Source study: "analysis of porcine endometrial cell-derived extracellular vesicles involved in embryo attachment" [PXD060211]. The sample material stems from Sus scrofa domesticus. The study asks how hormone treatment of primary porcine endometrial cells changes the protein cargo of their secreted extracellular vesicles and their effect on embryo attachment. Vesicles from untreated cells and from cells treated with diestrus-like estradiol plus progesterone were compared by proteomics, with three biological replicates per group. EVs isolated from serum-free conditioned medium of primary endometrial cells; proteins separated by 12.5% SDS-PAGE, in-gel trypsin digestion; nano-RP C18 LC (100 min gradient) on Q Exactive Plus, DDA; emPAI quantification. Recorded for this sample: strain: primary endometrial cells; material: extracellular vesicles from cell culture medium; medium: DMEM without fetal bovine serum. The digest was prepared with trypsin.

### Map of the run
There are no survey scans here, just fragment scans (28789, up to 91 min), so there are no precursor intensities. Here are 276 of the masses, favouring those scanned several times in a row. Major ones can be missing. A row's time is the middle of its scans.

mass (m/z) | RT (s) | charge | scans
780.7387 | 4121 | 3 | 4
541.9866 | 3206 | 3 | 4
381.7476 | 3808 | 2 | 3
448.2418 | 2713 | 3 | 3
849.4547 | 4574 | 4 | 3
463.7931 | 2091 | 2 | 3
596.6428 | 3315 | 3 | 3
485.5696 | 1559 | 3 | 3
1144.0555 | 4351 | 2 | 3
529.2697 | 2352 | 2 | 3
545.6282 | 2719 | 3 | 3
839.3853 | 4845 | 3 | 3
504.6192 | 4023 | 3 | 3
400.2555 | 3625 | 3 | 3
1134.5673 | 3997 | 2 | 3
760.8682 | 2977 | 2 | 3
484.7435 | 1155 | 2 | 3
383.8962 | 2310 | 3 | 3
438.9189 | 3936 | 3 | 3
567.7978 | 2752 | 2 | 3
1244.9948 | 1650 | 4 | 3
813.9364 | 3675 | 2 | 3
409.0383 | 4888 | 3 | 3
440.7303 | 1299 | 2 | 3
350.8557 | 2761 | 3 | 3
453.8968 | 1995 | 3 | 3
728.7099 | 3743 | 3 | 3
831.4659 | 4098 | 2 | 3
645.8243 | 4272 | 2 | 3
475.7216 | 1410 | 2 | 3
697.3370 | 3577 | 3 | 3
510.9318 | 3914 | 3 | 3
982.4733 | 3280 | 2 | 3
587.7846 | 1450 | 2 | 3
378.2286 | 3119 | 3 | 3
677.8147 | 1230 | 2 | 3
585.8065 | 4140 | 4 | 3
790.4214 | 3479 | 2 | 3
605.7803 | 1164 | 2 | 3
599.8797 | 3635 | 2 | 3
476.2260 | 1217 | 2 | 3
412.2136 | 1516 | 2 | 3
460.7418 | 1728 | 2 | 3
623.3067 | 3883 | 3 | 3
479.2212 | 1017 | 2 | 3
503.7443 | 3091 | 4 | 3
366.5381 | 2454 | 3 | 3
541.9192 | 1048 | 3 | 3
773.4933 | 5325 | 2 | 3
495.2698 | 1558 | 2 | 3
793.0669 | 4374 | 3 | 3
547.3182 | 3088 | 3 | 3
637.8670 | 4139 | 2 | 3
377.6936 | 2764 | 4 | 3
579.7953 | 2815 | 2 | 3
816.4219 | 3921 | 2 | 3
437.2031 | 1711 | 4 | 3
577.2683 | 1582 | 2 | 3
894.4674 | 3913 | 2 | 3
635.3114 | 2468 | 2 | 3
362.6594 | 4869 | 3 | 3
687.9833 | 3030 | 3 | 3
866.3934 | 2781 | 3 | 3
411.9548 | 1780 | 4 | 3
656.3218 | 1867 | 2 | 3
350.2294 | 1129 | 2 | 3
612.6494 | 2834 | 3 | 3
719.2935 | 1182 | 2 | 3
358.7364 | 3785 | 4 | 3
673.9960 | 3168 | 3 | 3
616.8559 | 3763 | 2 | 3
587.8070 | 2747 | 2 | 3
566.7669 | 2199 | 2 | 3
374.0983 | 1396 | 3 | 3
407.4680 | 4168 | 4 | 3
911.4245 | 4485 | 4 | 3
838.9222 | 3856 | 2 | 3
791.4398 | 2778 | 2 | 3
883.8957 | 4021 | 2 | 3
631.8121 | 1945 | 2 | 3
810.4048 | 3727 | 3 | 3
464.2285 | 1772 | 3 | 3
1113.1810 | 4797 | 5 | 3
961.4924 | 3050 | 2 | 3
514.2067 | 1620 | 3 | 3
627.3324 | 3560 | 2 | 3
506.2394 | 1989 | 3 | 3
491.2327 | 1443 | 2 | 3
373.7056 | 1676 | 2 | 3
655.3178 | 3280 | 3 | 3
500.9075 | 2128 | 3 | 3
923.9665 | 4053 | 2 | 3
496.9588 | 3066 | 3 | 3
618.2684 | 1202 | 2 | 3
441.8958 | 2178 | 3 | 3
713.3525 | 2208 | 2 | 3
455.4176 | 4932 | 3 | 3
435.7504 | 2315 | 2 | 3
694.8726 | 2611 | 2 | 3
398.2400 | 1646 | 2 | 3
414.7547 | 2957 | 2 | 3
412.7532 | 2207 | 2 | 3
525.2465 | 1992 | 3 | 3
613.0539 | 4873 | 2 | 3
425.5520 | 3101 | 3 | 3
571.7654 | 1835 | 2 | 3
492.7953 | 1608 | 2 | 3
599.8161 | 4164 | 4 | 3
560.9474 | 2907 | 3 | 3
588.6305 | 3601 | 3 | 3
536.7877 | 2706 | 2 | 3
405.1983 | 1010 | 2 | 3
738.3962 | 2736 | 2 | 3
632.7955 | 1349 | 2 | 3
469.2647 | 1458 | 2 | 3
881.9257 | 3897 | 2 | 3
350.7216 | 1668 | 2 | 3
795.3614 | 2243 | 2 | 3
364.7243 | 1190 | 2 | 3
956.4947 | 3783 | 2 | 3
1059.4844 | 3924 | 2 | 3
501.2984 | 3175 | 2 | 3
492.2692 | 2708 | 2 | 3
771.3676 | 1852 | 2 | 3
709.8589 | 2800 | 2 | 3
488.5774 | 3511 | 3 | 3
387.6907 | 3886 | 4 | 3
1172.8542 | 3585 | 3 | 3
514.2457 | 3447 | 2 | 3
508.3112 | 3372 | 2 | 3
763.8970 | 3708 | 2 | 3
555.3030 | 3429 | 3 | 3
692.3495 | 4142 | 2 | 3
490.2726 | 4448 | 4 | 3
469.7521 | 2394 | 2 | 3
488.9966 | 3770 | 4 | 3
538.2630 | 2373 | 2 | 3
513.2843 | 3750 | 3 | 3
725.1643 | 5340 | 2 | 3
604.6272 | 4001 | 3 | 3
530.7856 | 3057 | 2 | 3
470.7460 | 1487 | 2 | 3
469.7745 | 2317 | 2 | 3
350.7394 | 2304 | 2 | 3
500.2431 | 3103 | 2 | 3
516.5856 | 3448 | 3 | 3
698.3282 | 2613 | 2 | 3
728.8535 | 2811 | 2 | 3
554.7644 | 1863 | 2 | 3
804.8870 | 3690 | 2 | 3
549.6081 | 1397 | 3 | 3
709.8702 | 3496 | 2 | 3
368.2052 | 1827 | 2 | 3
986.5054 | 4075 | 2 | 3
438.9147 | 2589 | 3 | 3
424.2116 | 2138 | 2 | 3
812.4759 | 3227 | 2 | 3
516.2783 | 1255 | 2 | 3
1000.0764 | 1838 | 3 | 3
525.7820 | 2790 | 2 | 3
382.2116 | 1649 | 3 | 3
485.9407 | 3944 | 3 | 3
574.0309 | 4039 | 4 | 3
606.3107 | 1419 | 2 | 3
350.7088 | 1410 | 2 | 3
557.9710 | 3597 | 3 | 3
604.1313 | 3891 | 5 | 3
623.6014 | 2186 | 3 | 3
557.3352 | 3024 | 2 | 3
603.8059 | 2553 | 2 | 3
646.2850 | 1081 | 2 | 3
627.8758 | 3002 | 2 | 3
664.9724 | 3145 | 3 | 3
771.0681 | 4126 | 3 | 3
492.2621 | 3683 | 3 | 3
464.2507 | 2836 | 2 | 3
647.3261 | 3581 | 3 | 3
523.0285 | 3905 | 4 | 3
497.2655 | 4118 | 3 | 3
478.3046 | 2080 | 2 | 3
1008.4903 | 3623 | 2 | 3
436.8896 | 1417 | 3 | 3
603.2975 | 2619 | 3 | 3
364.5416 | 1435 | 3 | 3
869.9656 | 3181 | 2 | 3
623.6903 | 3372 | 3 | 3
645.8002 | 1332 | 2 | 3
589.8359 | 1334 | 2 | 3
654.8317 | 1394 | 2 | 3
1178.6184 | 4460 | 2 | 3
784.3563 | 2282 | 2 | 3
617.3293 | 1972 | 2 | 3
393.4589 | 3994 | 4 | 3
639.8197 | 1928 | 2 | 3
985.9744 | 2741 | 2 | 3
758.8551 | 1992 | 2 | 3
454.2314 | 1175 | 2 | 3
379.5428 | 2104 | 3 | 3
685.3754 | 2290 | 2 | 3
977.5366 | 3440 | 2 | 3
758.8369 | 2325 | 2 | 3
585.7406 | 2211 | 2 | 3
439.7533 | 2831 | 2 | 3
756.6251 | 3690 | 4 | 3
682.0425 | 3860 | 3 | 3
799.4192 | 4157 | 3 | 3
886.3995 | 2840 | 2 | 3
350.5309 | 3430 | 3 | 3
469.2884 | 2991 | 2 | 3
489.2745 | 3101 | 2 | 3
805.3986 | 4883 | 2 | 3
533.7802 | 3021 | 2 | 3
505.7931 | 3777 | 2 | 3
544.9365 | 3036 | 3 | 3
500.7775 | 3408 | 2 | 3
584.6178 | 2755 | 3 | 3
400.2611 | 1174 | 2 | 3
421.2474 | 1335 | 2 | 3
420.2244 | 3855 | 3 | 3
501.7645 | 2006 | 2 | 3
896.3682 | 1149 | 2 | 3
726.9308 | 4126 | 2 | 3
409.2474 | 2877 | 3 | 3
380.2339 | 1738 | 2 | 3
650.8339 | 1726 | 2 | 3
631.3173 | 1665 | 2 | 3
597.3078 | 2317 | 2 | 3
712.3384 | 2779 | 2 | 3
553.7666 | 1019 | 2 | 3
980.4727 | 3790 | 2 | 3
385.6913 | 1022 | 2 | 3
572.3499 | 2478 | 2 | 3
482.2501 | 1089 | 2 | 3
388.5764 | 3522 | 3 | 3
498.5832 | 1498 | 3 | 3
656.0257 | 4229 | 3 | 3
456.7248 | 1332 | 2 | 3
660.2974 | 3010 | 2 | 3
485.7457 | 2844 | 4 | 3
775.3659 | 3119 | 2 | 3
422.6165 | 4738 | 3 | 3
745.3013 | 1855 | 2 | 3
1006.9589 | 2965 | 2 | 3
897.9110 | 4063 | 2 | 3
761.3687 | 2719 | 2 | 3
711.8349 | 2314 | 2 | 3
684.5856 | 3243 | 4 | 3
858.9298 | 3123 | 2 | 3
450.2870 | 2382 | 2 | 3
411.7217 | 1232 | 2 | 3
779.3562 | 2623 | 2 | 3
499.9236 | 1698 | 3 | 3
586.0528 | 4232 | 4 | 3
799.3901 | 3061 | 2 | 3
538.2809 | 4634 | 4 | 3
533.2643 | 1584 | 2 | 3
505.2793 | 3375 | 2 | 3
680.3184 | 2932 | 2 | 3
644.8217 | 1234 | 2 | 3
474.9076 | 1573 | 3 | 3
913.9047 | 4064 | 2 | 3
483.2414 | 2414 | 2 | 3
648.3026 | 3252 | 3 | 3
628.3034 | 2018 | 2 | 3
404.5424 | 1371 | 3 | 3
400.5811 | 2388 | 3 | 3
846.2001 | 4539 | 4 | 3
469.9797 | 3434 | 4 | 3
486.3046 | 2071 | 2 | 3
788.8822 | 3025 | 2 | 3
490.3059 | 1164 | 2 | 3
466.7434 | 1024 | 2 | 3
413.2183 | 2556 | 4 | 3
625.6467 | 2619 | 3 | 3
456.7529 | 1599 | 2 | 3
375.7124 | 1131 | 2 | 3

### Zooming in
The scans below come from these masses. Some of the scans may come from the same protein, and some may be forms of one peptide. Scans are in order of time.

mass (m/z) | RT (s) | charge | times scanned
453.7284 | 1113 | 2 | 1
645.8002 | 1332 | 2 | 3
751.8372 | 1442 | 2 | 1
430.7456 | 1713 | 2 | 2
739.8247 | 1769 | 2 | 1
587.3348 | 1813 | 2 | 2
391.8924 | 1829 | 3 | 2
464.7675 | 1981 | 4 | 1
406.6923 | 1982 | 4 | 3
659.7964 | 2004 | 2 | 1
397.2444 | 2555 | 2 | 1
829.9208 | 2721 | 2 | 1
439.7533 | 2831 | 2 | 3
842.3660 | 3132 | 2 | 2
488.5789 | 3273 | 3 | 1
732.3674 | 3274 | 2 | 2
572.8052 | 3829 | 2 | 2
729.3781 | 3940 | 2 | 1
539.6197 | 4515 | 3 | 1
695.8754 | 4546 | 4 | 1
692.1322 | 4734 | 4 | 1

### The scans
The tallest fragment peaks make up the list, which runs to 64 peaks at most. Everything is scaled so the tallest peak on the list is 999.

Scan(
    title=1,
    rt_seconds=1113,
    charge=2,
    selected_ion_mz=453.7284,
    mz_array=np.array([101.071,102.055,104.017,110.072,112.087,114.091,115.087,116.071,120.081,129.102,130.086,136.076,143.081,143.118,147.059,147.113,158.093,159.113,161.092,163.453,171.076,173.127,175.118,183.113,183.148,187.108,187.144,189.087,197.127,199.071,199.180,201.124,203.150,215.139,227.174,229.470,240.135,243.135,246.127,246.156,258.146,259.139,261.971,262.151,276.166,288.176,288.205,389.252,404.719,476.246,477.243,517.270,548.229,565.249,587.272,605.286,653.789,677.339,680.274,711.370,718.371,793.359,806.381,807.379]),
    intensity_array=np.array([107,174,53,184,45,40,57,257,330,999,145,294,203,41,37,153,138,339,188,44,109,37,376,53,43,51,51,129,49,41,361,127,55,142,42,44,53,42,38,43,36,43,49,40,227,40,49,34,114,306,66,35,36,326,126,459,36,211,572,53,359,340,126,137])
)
Interpreted peaks: {"y5": 605.29, "y1": 175.12, "y7": 793.36, "y4": 476.25, "y2": 276.17, "imm. E": 102.06, "y1-NH3": 158.09, "b2": 201.12, "y5-H2O": 587.27, "b2-H2O": 183.11, "imm. R-NH3": 112.09, "y2-NH3": 259.14, "a2": 173.13}
Rank 1: LSTEEATR [probable, 90%]

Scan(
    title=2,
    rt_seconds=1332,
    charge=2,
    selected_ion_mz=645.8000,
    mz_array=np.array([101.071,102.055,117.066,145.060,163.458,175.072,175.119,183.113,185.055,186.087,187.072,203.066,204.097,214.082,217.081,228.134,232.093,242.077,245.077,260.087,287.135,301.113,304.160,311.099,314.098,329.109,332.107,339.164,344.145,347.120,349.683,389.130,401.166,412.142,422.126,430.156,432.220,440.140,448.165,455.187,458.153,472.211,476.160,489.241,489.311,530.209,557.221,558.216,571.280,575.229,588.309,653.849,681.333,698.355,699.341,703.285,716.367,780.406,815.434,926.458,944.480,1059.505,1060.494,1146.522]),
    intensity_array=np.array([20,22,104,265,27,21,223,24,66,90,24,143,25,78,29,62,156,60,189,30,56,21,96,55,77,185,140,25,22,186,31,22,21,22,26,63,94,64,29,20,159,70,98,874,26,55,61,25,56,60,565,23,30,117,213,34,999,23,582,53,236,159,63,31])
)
Interpreted peaks: {"y6": 716.37, "y4": 489.24, "y7": 815.43, "y5": 588.31, "b2": 145.06, "y8": 944.48, "y1": 175.12, "y6-NH3": 699.34, "int. DE": 245.08, "b4": 347.12, "b4-H2O": 329.11, "b5-H2O": 458.15, "y9": 1059.51, "b3": 232.09, "int. SD": 203.07, "int. SDE": 332.11, "y6-H2O": 698.36, "a2": 117.07, "b5": 476.16, "y2": 304.16, "y3": 432.22, "int. GQ": 186.09, "b3-H2O": 214.08, "int. SDE-H2O": 314.10, "y4-NH3": 472.21, "int. SD-H2O": 185.06, "int. VQ": 228.13, "b6-H2O": 557.22, "b6": 575.23, "int. GSD-H2O": 242.08, "y5-NH3": 571.28, "y2-NH3": 287.14, "b7": 703.29, "y6-H2O++": 349.68, "int. GSD": 260.09, "a5": 448.17, "int. DE-CO": 217.08, "a3": 204.10, "int. DEV": 344.15, "imm. E": 102.06, "int. GSDE": 389.13, "int. SD-CO": 175.07, "imm. Q": 101.07}
Rank 1: SGSDEVQVGQER [confident, 99%]

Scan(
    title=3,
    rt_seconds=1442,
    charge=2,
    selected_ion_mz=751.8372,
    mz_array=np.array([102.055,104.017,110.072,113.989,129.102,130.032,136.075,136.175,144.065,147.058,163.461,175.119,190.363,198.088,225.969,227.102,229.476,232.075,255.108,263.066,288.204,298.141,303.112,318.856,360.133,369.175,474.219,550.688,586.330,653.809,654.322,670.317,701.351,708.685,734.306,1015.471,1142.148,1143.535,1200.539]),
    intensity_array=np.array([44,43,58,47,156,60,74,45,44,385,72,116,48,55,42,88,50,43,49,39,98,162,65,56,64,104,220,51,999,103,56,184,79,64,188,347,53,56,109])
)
Interpreted peaks: {"y5": 586.33, "y9": 1015.47, "y1": 175.12, "y11": 1200.54, "y2": 288.20, "y6": 701.35, "b3": 303.11, "b4": 360.13, "y10": 1143.54, "imm. E": 102.06, "int. C[+71.0371]G": 232.08}
Rank 1: GAC[+71.0371]GQGQEDPNSLR [probable, 90%]

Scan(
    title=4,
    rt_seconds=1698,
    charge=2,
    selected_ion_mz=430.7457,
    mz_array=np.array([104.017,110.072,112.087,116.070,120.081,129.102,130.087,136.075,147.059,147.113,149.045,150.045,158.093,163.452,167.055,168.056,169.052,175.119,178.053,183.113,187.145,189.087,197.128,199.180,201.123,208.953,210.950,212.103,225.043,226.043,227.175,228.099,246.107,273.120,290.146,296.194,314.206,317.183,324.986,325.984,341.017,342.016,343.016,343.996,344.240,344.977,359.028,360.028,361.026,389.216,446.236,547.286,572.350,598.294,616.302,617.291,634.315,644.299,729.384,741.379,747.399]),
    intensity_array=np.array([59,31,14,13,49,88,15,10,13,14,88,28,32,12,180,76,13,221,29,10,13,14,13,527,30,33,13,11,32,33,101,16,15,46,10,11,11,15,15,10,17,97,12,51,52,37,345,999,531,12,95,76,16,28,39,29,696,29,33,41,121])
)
Interpreted peaks: {"y6": 634.32, "a2": 199.18, "y1": 175.12, "y7": 747.40, "b2": 227.18, "y4": 446.24, "y5": 547.29, "y2-NH3": 273.12, "y6-H2O": 616.30, "y7-H2O": 729.38, "y1-NH3": 158.09, "y6-NH3": 617.29, "int. STG-H2O": 228.10, "int. STG": 246.11, "imm. R-NH3": 112.09, "y3": 389.22, "b3-H2O": 296.19, "b3": 314.21, "y2": 290.15}
Rank 1: LLSTGVDR [confident, 99%]

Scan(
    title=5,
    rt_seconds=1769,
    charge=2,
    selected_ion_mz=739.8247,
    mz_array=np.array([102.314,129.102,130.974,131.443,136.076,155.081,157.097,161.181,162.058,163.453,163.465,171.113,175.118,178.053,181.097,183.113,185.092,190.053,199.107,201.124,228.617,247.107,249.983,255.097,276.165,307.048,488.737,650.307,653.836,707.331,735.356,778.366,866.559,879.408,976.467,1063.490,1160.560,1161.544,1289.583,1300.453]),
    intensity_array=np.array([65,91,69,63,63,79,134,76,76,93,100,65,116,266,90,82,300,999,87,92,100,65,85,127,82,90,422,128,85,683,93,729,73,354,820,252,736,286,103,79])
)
Interpreted peaks: {"b1": 190.05, "y10": 976.47, "y12": 1160.56, "y8": 778.37, "y7": 707.33, "y10++": 488.74, "y9": 879.41, "int. PS": 185.09, "y11": 1063.49, "int. PS-CO": 157.10, "y6": 650.31, "b2-CH4SO": 255.10, "y1": 175.12, "y13": 1289.58, "int. PT-H2O": 181.10, "int. PT": 199.11, "y2": 276.17, "a1": 162.06, "int. PT-CO": 171.11}
Rank 1: (ac)-M(ox)EPSPTAGGSETTR [confident, 99%]

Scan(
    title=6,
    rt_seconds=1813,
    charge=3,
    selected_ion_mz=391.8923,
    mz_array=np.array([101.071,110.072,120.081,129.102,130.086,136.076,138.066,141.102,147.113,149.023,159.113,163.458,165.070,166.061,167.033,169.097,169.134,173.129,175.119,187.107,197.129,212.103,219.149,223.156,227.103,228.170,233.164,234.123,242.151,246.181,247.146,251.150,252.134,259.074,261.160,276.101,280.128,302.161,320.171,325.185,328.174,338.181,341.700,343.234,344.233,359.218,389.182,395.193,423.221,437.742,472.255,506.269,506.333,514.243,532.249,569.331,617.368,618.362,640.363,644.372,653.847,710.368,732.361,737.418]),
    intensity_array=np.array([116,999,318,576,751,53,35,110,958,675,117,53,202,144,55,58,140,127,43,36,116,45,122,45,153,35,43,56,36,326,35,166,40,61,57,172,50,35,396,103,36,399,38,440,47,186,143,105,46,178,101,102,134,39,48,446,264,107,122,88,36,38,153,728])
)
Interpreted peaks: {"imm. H": 110.07, "y1": 147.11, "y1-NH3": 130.09, "y7": 737.42, "y1-H2O": 129.10, "y5": 569.33, "y3": 343.23, "int. SIH": 338.18, "int. SIH-H2O": 320.17, "y2": 246.18, "y8++": 437.74, "int. IH": 251.15, "int. PE": 227.10, "int. PV-CO": 169.13, "y6": 640.36, "a2": 159.11, "int. PV": 197.13, "int. PAPE": 395.19, "b2-H2O": 169.10, "int. PEPV": 423.22, "int. IH-CO": 223.16, "b2": 187.11, "y2-H2O": 228.17}
Rank 1: VSIHPAPEPVK [confident, 99%]

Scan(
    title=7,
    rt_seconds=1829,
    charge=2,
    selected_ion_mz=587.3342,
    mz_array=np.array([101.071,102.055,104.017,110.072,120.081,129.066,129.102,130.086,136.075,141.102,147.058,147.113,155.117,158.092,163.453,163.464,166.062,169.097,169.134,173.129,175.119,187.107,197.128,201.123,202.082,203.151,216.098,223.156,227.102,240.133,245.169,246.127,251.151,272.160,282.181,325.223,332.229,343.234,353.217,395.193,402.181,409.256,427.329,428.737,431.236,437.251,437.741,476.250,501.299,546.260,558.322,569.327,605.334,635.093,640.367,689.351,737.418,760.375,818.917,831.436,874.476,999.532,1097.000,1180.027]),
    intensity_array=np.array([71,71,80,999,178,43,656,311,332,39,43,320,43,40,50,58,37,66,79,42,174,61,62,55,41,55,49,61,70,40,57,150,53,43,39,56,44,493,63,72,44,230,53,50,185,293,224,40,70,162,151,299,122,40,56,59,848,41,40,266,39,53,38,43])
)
Same neutral mass as scan 6, at another charge and at about the same time. Recurring here: scan 6's b2, y1, y3, y5, y6, y7 and y8++.
Interpreted peaks: {"imm. H": 110.07, "y7": 737.42, "y1-H2O": 129.10, "y3": 343.23, "y1": 147.11, "y1-NH3": 130.09, "y5": 569.33, "b4": 437.25, "b8": 831.44, "a4": 409.26, "y8++": 437.74, "b6": 605.33, "int. PV-CO": 169.13, "int. PAPE": 395.19, "imm. E": 102.06, "int. PE": 227.10, "b2-H2O": 169.10, "int. PV": 197.13, "int. IH-CO": 223.16, "b2": 187.11, "y3-H2O": 325.22, "y6": 640.37, "int. SI": 201.12, "int. IH": 251.15, "y8-H2O++": 428.74, "int. SI-CO": 173.13, "b3-H2O": 282.18, "y8": 874.48}
Rank 1: VSIHPAPEPVK [confident, 99%]

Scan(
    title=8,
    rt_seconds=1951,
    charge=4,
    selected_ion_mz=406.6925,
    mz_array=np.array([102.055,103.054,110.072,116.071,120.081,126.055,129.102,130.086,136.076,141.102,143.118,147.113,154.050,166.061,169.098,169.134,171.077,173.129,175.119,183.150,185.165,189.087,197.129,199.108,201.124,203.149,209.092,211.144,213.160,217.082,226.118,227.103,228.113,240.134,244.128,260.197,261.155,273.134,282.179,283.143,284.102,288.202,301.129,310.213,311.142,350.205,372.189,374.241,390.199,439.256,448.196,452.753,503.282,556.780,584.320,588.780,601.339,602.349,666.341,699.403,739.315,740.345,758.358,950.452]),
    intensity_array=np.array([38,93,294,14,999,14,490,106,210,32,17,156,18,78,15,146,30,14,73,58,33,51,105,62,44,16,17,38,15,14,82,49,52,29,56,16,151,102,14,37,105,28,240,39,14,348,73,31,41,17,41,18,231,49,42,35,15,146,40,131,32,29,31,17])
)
Interpreted peaks: {"imm. F": 120.08, "y1-H2O": 129.10, "imm. H": 110.07, "int. YH": 301.13, "imm. Y": 136.08, "y1": 147.11, "y2": 261.16, "y1-NH3": 130.09, "b4++": 273.13, "int. PE-CO": 199.11, "y2-NH3": 244.13, "int. PE": 227.10, "y10-CH4SO++": 556.78, "b3": 448.20, "imm. E": 102.06, "a2": 283.14, "y10++": 588.78, "b12++": 739.32, "y3": 374.24, "y8": 950.45, "int. PE-H2O": 209.09, "b2": 311.14}
Rank 1: FYHPEKEDGM(ox)LNK [confident, 99%]

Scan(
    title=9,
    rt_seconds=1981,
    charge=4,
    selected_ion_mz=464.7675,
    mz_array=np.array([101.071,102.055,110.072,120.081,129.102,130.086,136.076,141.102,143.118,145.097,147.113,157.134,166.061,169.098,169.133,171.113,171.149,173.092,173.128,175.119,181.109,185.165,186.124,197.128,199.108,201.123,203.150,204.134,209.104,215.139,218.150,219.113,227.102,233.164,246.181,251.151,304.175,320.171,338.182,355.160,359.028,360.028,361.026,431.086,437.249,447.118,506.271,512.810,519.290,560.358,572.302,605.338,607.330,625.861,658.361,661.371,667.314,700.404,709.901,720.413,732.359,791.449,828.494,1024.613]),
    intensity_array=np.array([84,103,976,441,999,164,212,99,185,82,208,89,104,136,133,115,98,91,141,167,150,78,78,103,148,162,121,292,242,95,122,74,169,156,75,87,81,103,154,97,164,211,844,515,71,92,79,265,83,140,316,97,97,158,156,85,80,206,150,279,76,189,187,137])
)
Interpreted peaks: {"y1-H2O": 129.10, "imm. H": 110.07, "y5": 572.30, "y9++": 512.81, "y1": 147.11, "y6": 700.40, "y7": 828.49, "y1-NH3": 130.09, "y2-NH3": 201.12, "y11++": 625.86, "int. SIH": 338.18, "y13++": 709.90, "y9": 1024.61, "b2-H2O": 169.10, "y2": 218.15, "imm. E": 102.06, "int. SIH-H2O": 320.17, "int. PQE": 355.16, "b6": 605.34, "y12++": 661.37, "imm. Q": 101.07, "y14+++": 519.29, "b4": 437.25}
Rank 1: VSIHPAPEPVKKPQEAK isolated at M+1 [confident, 99%]

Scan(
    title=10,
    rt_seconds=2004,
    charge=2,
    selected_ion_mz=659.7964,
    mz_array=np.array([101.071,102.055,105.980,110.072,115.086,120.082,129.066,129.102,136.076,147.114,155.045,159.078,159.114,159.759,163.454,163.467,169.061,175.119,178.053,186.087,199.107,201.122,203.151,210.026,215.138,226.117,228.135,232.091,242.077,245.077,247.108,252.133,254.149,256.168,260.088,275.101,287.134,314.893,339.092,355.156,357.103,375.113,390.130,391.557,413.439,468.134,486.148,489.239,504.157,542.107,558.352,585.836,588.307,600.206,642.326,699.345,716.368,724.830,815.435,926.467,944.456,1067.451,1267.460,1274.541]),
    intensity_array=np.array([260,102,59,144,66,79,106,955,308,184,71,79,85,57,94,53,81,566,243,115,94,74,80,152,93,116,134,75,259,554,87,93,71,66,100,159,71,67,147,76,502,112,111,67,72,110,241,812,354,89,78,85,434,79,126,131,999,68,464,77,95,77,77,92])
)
Against scan 2, this peptide measures about 27.99 Da heavier. Recurring here: that scan's y1, y4, y5, y6 and y7. Moved by the same mass: that scan's b3 to 260.09, b4 to 375.11, b5 to 504.16.
Interpreted peaks: {"y6": 716.37, "y4": 489.24, "y1": 175.12, "int. DE": 245.08, "b4-H2O": 357.10, "y7": 815.44, "y5": 588.31, "b5": 504.16, "imm. Q": 101.07, "b3-H2O": 242.08, "b5-H2O": 486.15, "int. VQ": 228.14, "y6-NH3": 699.35, "int. GQ": 186.09, "b4": 375.11, "imm. E": 102.06, "b3": 260.09, "y8-H2O": 926.47, "a3": 232.09, "b2-H2O": 155.05, "y2-NH3": 287.13}
Rank 1: (fo)-SGSDEVQVGQER [probable, 85%]

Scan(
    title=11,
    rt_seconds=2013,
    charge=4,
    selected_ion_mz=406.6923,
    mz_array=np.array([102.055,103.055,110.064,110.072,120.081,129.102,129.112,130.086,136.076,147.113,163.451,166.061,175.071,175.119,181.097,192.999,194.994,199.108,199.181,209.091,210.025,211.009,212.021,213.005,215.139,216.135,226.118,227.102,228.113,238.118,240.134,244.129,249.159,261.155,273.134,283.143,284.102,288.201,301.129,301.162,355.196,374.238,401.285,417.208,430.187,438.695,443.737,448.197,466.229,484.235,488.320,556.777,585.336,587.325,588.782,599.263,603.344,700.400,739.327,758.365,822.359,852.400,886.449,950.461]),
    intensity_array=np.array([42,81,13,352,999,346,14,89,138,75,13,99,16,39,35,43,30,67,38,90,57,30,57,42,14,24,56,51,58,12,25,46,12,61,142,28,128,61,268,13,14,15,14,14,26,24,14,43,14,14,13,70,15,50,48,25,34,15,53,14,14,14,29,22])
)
The same precursor as scan 8. Recurring here: that scan's b3, b12++, y1, y2, y3, y8 and y10++.
Interpreted peaks: {"imm. F": 120.08, "imm. H": 110.07, "y1-H2O": 129.10, "int. YH": 301.13, "int. YH-CO": 273.13, "imm. Y": 136.08, "int. PE-H2O": 209.09, "y1-NH3": 130.09, "y1": 147.11, "int. PE-CO": 199.11, "y2": 261.16, "b12++": 739.33, "int. PE": 227.10, "y10++": 588.78, "y2-NH3": 244.13, "b3": 448.20, "imm. E": 102.06, "a2": 283.14, "b3-H2O": 430.19, "int. PEKED": 599.26, "y8": 950.46, "y3": 374.24, "y7-CH4SO": 758.37, "y7": 822.36, "int. PEK": 355.20}
Rank 1: FYHPEKEDGM(ox)LNK [confident, 99%]

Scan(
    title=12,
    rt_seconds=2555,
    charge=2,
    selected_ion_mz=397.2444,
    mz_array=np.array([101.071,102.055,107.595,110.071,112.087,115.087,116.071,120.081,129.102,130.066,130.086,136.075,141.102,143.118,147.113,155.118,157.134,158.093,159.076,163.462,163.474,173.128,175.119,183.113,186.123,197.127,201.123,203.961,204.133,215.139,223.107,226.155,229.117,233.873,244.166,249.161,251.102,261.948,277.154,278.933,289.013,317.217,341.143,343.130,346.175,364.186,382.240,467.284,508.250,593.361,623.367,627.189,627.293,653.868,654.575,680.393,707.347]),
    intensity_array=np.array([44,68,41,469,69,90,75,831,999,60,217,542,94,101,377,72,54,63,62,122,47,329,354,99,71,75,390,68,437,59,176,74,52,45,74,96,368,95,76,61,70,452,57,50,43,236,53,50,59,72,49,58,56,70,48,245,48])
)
Interpreted peaks: {"y1-H2O": 129.10, "imm. Y": 136.08, "y3": 317.22, "y2": 204.13, "b2": 201.12, "y1": 147.11, "a2": 173.13, "y6": 680.39, "b3": 364.19, "y1-NH3": 130.09, "b2-H2O": 183.11, "y5": 593.36, "y2-H2O": 186.12, "b3-H2O": 346.18}
Rank 1: ISYIIGK [probable, 90%]

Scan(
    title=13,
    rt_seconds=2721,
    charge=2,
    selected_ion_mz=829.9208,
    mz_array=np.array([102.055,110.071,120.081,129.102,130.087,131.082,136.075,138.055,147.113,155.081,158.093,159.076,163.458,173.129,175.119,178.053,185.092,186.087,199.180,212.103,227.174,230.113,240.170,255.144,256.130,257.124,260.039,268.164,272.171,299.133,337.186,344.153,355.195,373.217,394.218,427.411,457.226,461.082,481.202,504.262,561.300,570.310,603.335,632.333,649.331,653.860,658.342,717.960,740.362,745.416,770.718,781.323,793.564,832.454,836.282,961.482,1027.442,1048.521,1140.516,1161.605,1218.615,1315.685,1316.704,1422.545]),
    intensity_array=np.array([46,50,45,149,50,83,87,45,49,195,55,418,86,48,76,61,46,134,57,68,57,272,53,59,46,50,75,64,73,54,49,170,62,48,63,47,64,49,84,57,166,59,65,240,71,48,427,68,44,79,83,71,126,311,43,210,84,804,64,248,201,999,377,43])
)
Interpreted peaks: {"y13": 1315.69, "y10": 1048.52, "y13++": 658.34, "b2": 159.08, "y8": 832.45, "b3": 230.11, "y11": 1161.61, "y6": 632.33, "y9": 961.48, "y12": 1218.62, "int. PG": 155.08, "b4": 344.15, "y5": 561.30, "int. AN": 186.09, "b6-NH3": 481.20, "a2": 131.08, "y7": 745.42, "y1": 175.12, "y2": 272.17, "y13-H2O++": 649.33, "b3-H2O": 212.10, "int. PGL": 268.16, "int. PGLS": 355.20, "y2-NH3": 255.14, "y1-NH3": 158.09, "int. AAN": 257.12, "y3": 373.22, "imm. E": 102.06}
Rank 1: SAANPGLSESLATSTPR [confident, 99%]

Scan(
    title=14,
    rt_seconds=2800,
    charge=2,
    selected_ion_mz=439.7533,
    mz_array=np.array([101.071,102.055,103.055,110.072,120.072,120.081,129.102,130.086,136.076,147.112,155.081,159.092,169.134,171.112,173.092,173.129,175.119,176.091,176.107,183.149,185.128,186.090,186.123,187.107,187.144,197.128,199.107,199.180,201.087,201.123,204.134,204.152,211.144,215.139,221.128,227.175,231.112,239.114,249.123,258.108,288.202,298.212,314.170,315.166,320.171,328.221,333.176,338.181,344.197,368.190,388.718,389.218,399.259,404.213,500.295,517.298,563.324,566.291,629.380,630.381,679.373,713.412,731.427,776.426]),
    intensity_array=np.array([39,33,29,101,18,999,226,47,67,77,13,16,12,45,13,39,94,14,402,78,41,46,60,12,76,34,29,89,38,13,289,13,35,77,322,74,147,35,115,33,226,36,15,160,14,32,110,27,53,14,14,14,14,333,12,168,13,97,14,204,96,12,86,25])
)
Interpreted peaks: {"imm. F": 120.08, "y4": 404.21, "a2": 221.13, "y2": 204.13, "y1-H2O": 129.10, "y6": 630.38, "y5": 517.30, "y3-H2O": 315.17, "b2-H2O": 231.11, "b2": 249.12, "y3": 333.18, "int. LI-CO": 199.18, "y7": 731.43, "y1": 147.11, "int. TL": 215.14, "int. TL-CO": 187.14, "int. LI": 227.18, "y2-H2O": 186.12, "b3-H2O": 344.20, "y1-NH3": 130.09, "int. IA": 185.13, "int. AE": 201.09, "int. LIA": 298.21, "int. TL-H2O": 197.13, "imm. E": 102.06, "int. AEG": 258.11, "int. TLI": 328.22, "int. IAE": 314.17, "int. TLIA": 399.26, "int. AE-CO": 173.09, "y2-NH3": 187.11, "y7-H2O": 713.41}
Rank 1: FTLIAEGK [confident, 99%]

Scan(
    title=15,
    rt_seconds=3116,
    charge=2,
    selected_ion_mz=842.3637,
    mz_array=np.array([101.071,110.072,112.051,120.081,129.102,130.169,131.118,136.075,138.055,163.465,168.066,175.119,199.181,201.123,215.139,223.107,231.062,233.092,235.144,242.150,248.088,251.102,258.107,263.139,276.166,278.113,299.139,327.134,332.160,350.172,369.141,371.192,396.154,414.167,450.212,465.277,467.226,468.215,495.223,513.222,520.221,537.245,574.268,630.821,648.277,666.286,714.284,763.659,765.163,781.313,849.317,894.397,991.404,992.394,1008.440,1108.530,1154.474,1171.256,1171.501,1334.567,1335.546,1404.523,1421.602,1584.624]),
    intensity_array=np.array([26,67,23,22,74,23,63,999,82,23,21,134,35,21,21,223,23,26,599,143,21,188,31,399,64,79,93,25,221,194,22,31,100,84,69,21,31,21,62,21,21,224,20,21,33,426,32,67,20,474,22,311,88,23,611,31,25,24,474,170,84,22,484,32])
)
Interpreted peaks: {"imm. Y": 136.08, "y8": 1008.44, "a2": 235.14, "y11": 1421.60, "y9": 1171.50, "y6": 781.31, "y5": 666.29, "b2": 263.14, "y7": 894.40, "y4": 537.25, "int. YS-CO": 223.11, "b3-H2O": 332.16, "b3": 350.17, "int. YS": 251.10, "y10": 1334.57, "y1": 175.12, "int. YSY-H2O": 396.15, "int. YY-CO": 299.14, "y8-NH3": 991.40, "int. YSY": 414.17, "int. YN": 278.11, "y3": 450.21, "y2": 276.17, "b4-H2O": 495.22, "y5-H2O": 648.28, "int. YS-H2O": 233.09, "y9-NH3": 1154.47, "int. YY": 327.13, "y4-NH3": 520.22}
Rank 1: VYSYYNLDESC[+71.0371]TR [probable, 90%]

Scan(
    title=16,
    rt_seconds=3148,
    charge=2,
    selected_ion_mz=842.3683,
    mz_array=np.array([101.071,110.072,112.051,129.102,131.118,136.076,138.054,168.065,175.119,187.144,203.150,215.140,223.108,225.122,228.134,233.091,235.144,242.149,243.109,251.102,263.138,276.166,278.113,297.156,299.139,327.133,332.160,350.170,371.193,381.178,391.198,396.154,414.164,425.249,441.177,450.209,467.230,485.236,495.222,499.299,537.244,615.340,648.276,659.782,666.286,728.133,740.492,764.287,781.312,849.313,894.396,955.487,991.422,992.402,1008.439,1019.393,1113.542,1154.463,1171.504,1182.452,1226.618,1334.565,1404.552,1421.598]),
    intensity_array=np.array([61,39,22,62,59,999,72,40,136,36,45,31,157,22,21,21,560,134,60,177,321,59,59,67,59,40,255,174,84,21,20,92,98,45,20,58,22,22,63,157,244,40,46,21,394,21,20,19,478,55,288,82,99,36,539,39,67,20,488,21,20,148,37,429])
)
Same precursor as scan 15. The peaks in common include scan 15's y4, y5, y6, y7, y8, y9, y10 and y11.
Interpreted peaks: {"imm. Y": 136.08, "a2": 235.14, "y8": 1008.44, "y9": 1171.50, "y6": 781.31, "y11": 1421.60, "y5": 666.29, "b2": 263.14, "y7": 894.40, "b3-H2O": 332.16, "y4": 537.24, "int. YS": 251.10, "b3": 350.17, "int. YS-CO": 223.11, "y10": 1334.57, "y1": 175.12, "y8-NH3": 991.42, "int. YSY": 414.16, "int. YSY-H2O": 396.15, "b4-H2O": 495.22, "int. YN": 278.11, "int. YY-CO": 299.14, "y2": 276.17, "y3": 450.21, "y5-H2O": 648.28, "int. YY": 327.13, "int. YS-H2O": 233.09, "int. NL": 228.13, "int. YNL": 391.20, "int. YYN": 441.18, "y6-NH3": 764.29}
Rank 1: VYSYYNLDESC[+71.0371]TR [probable, 90%]

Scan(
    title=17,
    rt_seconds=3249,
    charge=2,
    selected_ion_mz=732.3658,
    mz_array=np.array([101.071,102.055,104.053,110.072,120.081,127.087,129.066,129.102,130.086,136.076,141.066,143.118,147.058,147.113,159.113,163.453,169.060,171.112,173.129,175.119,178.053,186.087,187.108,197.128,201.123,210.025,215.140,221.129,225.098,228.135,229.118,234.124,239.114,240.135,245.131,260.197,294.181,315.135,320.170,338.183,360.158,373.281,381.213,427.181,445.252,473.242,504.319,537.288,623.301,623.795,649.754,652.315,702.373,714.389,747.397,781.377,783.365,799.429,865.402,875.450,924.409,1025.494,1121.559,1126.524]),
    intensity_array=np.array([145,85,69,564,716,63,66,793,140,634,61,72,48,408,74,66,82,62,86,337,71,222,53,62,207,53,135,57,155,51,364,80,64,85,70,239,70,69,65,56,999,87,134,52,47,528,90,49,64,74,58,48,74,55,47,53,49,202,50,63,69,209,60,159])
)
Interpreted peaks: {"y1-H2O": 129.10, "imm. F": 120.08, "imm. H": 110.07, "y1": 147.11, "y8": 1025.49, "b2": 201.12, "y1-NH3": 130.09, "y3": 381.21, "a2": 173.13, "imm. E": 102.06, "y10-NH3++": 623.80, "y2": 294.18, "b3-H2O": 320.17, "y10-H2O++": 623.30, "b3": 338.18, "y6": 783.37}
Rank 1: ISHTLEDC[+71.0371]ISFK [probable, 90%]

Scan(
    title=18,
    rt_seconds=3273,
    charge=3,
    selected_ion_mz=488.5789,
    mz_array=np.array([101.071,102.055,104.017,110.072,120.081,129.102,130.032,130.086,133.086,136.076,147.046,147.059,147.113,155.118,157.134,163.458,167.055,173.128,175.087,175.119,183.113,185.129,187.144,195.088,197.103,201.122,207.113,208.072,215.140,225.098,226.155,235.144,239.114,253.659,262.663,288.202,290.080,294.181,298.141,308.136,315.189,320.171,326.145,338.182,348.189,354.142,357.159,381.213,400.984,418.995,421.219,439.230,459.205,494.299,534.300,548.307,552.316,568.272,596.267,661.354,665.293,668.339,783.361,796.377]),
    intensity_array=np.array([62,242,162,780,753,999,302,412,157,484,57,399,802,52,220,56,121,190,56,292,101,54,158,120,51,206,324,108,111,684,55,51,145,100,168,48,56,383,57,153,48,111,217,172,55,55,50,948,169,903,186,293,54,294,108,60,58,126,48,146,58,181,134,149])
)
The same neutral mass as scan 17, at another charge and at about the same time. Recurring here: scan 17's b2, b3, y1, y2, y3 and y6.
Interpreted peaks: {"y1-H2O": 129.10, "y3": 381.21, "y1": 147.11, "imm. H": 110.07, "imm. F": 120.08, "int. SH": 225.10, "y1-NH3": 130.09, "y2": 294.18, "y4": 494.30, "b4": 439.23, "imm. E": 102.06, "int. SHT": 326.15, "b2": 201.12, "a2": 173.13, "b4-H2O": 421.22, "y5": 668.34, "b3": 338.18, "int. TL-CO": 187.14, "int. SHT-H2O": 308.14, "b7": 796.38, "int. HT": 239.11, "y6": 783.36, "int. TL": 215.14, "b3-H2O": 320.17, "b5-H2O": 534.30, "b2-H2O": 183.11, "b5": 552.32, "int. DC[+71.0371]": 290.08, "int. ISF": 348.19, "int. TLED": 459.21, "int. SH-CO": 197.10}
Rank 1: ISHTLEDC[+71.0371]ISFK [probable, 90%]

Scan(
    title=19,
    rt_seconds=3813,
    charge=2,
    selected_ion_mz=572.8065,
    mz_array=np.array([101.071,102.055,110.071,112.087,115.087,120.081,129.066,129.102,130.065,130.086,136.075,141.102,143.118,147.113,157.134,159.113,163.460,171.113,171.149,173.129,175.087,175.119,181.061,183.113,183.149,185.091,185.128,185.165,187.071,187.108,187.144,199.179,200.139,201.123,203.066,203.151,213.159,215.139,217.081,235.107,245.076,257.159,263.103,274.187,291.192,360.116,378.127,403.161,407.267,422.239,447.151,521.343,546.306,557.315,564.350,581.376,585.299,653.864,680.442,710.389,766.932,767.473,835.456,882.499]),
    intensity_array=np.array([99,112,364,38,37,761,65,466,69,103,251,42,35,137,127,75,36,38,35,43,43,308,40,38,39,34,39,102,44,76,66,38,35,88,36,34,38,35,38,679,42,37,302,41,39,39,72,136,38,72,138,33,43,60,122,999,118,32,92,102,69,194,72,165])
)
Interpreted peaks: {"y5": 581.38, "imm. F": 120.08, "a2": 235.11, "y1": 175.12, "b2": 263.10, "y7": 767.47, "y8": 882.50, "b4-H2O": 447.15, "y5-NH3": 564.35, "int. IV-CO": 185.17, "y6": 680.44, "int. SV": 187.11, "int. SV-CO": 159.11, "b3": 378.13, "y2": 274.19, "b3-H2O": 360.12, "y5++": 291.19, "imm. R-NH3": 112.09, "int. VPPI": 407.27, "int. IV": 213.16, "y2-NH3": 257.16, "int. DS": 203.07}
Rank 1: DFDSVPPIVR [confident, 99%]

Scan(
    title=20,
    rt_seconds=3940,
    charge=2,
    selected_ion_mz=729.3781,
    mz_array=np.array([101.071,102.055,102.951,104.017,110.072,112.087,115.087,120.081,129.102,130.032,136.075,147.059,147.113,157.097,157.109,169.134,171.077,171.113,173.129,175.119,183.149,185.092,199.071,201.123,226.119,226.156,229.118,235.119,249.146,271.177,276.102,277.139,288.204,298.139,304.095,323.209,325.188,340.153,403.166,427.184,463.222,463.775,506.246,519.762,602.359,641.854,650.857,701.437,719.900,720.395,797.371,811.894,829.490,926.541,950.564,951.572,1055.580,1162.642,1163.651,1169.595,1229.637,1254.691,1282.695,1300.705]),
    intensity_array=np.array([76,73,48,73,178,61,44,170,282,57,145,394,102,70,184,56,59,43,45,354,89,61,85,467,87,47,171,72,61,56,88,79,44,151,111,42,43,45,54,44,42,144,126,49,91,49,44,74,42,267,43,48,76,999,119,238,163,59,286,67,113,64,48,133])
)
Interpreted peaks: {"y8": 926.54, "a2": 201.12, "y1": 175.12, "y1-H2O": 157.11, "b2": 229.12, "y9": 1055.58, "y8++": 463.78, "y10": 1229.64, "y5": 602.36, "y7": 829.49, "imm. Q": 101.07, "y6": 701.44, "imm. E": 102.06, "imm. R-NH3": 112.09, "y2-NH3": 271.18, "b3": 403.17, "y2": 288.20, "int. PQV": 325.19}
Rank 1: DIC[+71.0371]EPQVNSLLR [probable, 90%]

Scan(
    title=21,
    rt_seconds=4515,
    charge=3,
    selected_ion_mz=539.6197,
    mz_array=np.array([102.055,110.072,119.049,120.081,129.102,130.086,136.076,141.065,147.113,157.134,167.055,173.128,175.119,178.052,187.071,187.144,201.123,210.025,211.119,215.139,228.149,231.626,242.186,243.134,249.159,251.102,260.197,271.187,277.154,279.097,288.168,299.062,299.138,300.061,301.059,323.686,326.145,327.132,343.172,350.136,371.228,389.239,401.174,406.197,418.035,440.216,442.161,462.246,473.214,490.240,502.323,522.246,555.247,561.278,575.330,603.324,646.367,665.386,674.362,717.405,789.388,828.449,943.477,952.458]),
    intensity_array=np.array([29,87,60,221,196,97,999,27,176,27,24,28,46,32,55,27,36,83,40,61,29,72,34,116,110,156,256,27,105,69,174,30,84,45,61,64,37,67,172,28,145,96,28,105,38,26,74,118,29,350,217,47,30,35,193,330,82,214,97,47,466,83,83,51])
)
Interpreted peaks: {"imm. Y": 136.08, "b7": 789.39, "b4": 490.24, "b5": 603.32, "y2": 260.20, "imm. F": 120.08, "y4": 502.32, "y5": 665.39, "y1-H2O": 129.10, "a5": 575.33, "y1": 147.11, "b3": 343.17, "int. DY-CO": 251.10, "y3-H2O": 371.23, "a4": 462.25, "int. LE": 243.13, "int. YL-CO": 249.16, "int. YLE": 406.20, "int. YL": 277.15, "b6": 674.36, "y1-NH3": 130.09, "y3": 389.24, "int. YY-CO": 299.14, "y6": 828.45, "y7": 943.48, "a6": 646.37, "int. DYY": 442.16, "int. DY": 279.10, "int. YY": 327.13, "int. LE-CO": 215.14, "int. AD": 187.07, "b8": 952.46, "b2-NH3": 211.12, "b3-NH3": 326.15, "y2-H2O": 242.19, "int. DYYL": 555.25, "b2": 228.15, "imm. E": 102.06, "b4-NH3": 473.21, "int. ADY": 350.14, "int. YYL": 440.22}
Rank 1: ARDFLADYYLELK [probable, 90%]

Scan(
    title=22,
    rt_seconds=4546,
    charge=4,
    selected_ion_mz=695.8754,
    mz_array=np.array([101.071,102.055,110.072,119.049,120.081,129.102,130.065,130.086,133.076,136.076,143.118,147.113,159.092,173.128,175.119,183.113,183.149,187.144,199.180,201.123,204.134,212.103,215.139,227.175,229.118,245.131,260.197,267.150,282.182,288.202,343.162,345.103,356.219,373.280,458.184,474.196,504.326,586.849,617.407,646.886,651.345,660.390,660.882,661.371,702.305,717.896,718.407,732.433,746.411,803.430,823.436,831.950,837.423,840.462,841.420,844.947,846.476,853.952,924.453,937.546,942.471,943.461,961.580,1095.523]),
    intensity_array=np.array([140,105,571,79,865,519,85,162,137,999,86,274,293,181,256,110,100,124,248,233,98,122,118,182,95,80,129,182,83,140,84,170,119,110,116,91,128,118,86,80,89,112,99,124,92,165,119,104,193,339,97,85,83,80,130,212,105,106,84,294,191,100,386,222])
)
Interpreted peaks: {"imm. F": 120.08, "imm. H": 110.07, "y1-H2O": 129.10, "b15++": 803.43, "y1": 147.11, "b16-H2O++": 844.95, "b14++": 746.41, "int. DND": 345.10, "b13++": 717.90, "y1-NH3": 130.09, "y2": 260.20, "y4": 504.33, "y3++": 187.14, "y3": 373.28, "b16++": 853.95, "y7": 846.48, "y6": 732.43, "y5": 617.41, "int. LDN": 343.16}
Rank 1: INAAKIITHPNFNGNTLDNDIMLIK [confident, 99%]

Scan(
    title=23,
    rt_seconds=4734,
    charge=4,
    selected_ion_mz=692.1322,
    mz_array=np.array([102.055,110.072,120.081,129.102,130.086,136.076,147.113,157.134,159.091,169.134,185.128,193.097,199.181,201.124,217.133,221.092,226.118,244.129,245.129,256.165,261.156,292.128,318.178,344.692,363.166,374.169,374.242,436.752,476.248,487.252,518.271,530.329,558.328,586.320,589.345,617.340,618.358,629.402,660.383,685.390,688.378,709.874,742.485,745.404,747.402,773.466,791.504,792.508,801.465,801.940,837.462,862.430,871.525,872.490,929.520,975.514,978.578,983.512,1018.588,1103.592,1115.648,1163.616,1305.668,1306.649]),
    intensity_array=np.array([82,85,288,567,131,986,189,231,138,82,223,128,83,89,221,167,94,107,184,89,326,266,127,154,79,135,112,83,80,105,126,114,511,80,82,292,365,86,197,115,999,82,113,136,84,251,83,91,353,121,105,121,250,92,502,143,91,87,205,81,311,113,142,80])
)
Interpreted peaks: {"b6": 688.38, "imm. Y": 136.08, "y1-H2O": 129.10, "b9": 929.52, "y5": 618.36, "b7": 801.47, "y2": 261.16, "b5": 617.34, "imm. F": 120.08, "int. AGY": 292.13, "a7": 773.47, "int. AI-CO": 157.13, "int. AI": 185.13, "int. PF-CO": 217.13, "a6": 660.38, "y1": 147.11, "int. PF": 245.13, "int. GY": 221.09, "b6++": 344.69, "y8": 975.51, "y11": 1305.67, "y13++": 745.40, "int. EPF": 374.17, "y1-NH3": 130.09, "int. GY-CO": 193.10, "b4": 518.27, "y7": 862.43, "y14++": 801.94, "b11": 1163.62, "y3": 374.24, "y2-NH3": 244.13, "y15++": 837.46, "int. EPFL": 487.25, "b8": 872.49, "int. TV": 201.12, "int. AIA": 256.17, "y6": 747.40, "b8++": 436.75, "a5": 589.35, "imm. E": 102.06, "y12++": 709.87, "int. AGYA": 363.17}
Rank 1: RPYTVAIAGYALALSDKLDEPFLNK [probable, 90%]

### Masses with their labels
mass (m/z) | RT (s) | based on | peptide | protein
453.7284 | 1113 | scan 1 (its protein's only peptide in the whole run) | LSTEEATR | Regulator of G-protein signaling 8 (A0A8D1C279) (rests on one peptide)
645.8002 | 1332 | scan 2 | SGSDEVQVGQER | C3
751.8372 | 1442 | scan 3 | GAC[+71.0371]GQGQEDPNSLR | Serine protease HTRA1 (A0A480RHM1)
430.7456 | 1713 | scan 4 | LLSTGVDR | C3
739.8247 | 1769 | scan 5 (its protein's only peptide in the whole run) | (ac)-M(ox)EPSPTAGGSETTR | SLC30A3 (rests on one peptide)
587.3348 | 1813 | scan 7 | VSIHPAPEPVK | C3
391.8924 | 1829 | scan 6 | VSIHPAPEPVK | C3
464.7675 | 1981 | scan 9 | VSIHPAPEPVKKPQEAK isolated at M+1 | C3
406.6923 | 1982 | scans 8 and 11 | FYHPEKEDGM(ox)LNK | C3
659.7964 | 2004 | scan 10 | (fo)-SGSDEVQVGQER | C3
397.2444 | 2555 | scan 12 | ISYIIGK | C3
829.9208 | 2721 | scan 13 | SAANPGLSESLATSTPR | STRADA
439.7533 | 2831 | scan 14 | FTLIAEGK | C3
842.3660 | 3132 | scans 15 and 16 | VYSYYNLDESC[+71.0371]TR | C3
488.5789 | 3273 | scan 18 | ISHTLEDC[+71.0371]ISFK | C3
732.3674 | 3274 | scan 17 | ISHTLEDC[+71.0371]ISFK | C3
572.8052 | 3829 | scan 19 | DFDSVPPIVR | C3
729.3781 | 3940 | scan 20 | DIC[+71.0371]EPQVNSLLR | C3
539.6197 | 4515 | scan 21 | ARDFLADYYLELK | C3
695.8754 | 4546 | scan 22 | INAAKIITHPNFNGNTLDNDIMLIK | Trypsin (P00761)
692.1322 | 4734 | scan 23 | RPYTVAIAGYALALSDKLDEPFLNK | C3

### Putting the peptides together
- Scans 2, 4, 6, 7, 8, 9, 10, 11, 12, 14, 15, 16, 17, 18, 19, 20, 21 and 23: 13 peptides of Complement C3 (C3, P01025). These scans cover residues 1154-1165, 1170-1207, 1243-1252, 1328-1335, 1363-1379, 1418-1425, 1449-1460, 1477-1502, 1569-1580 and 1616-1622 of its 1661 residues.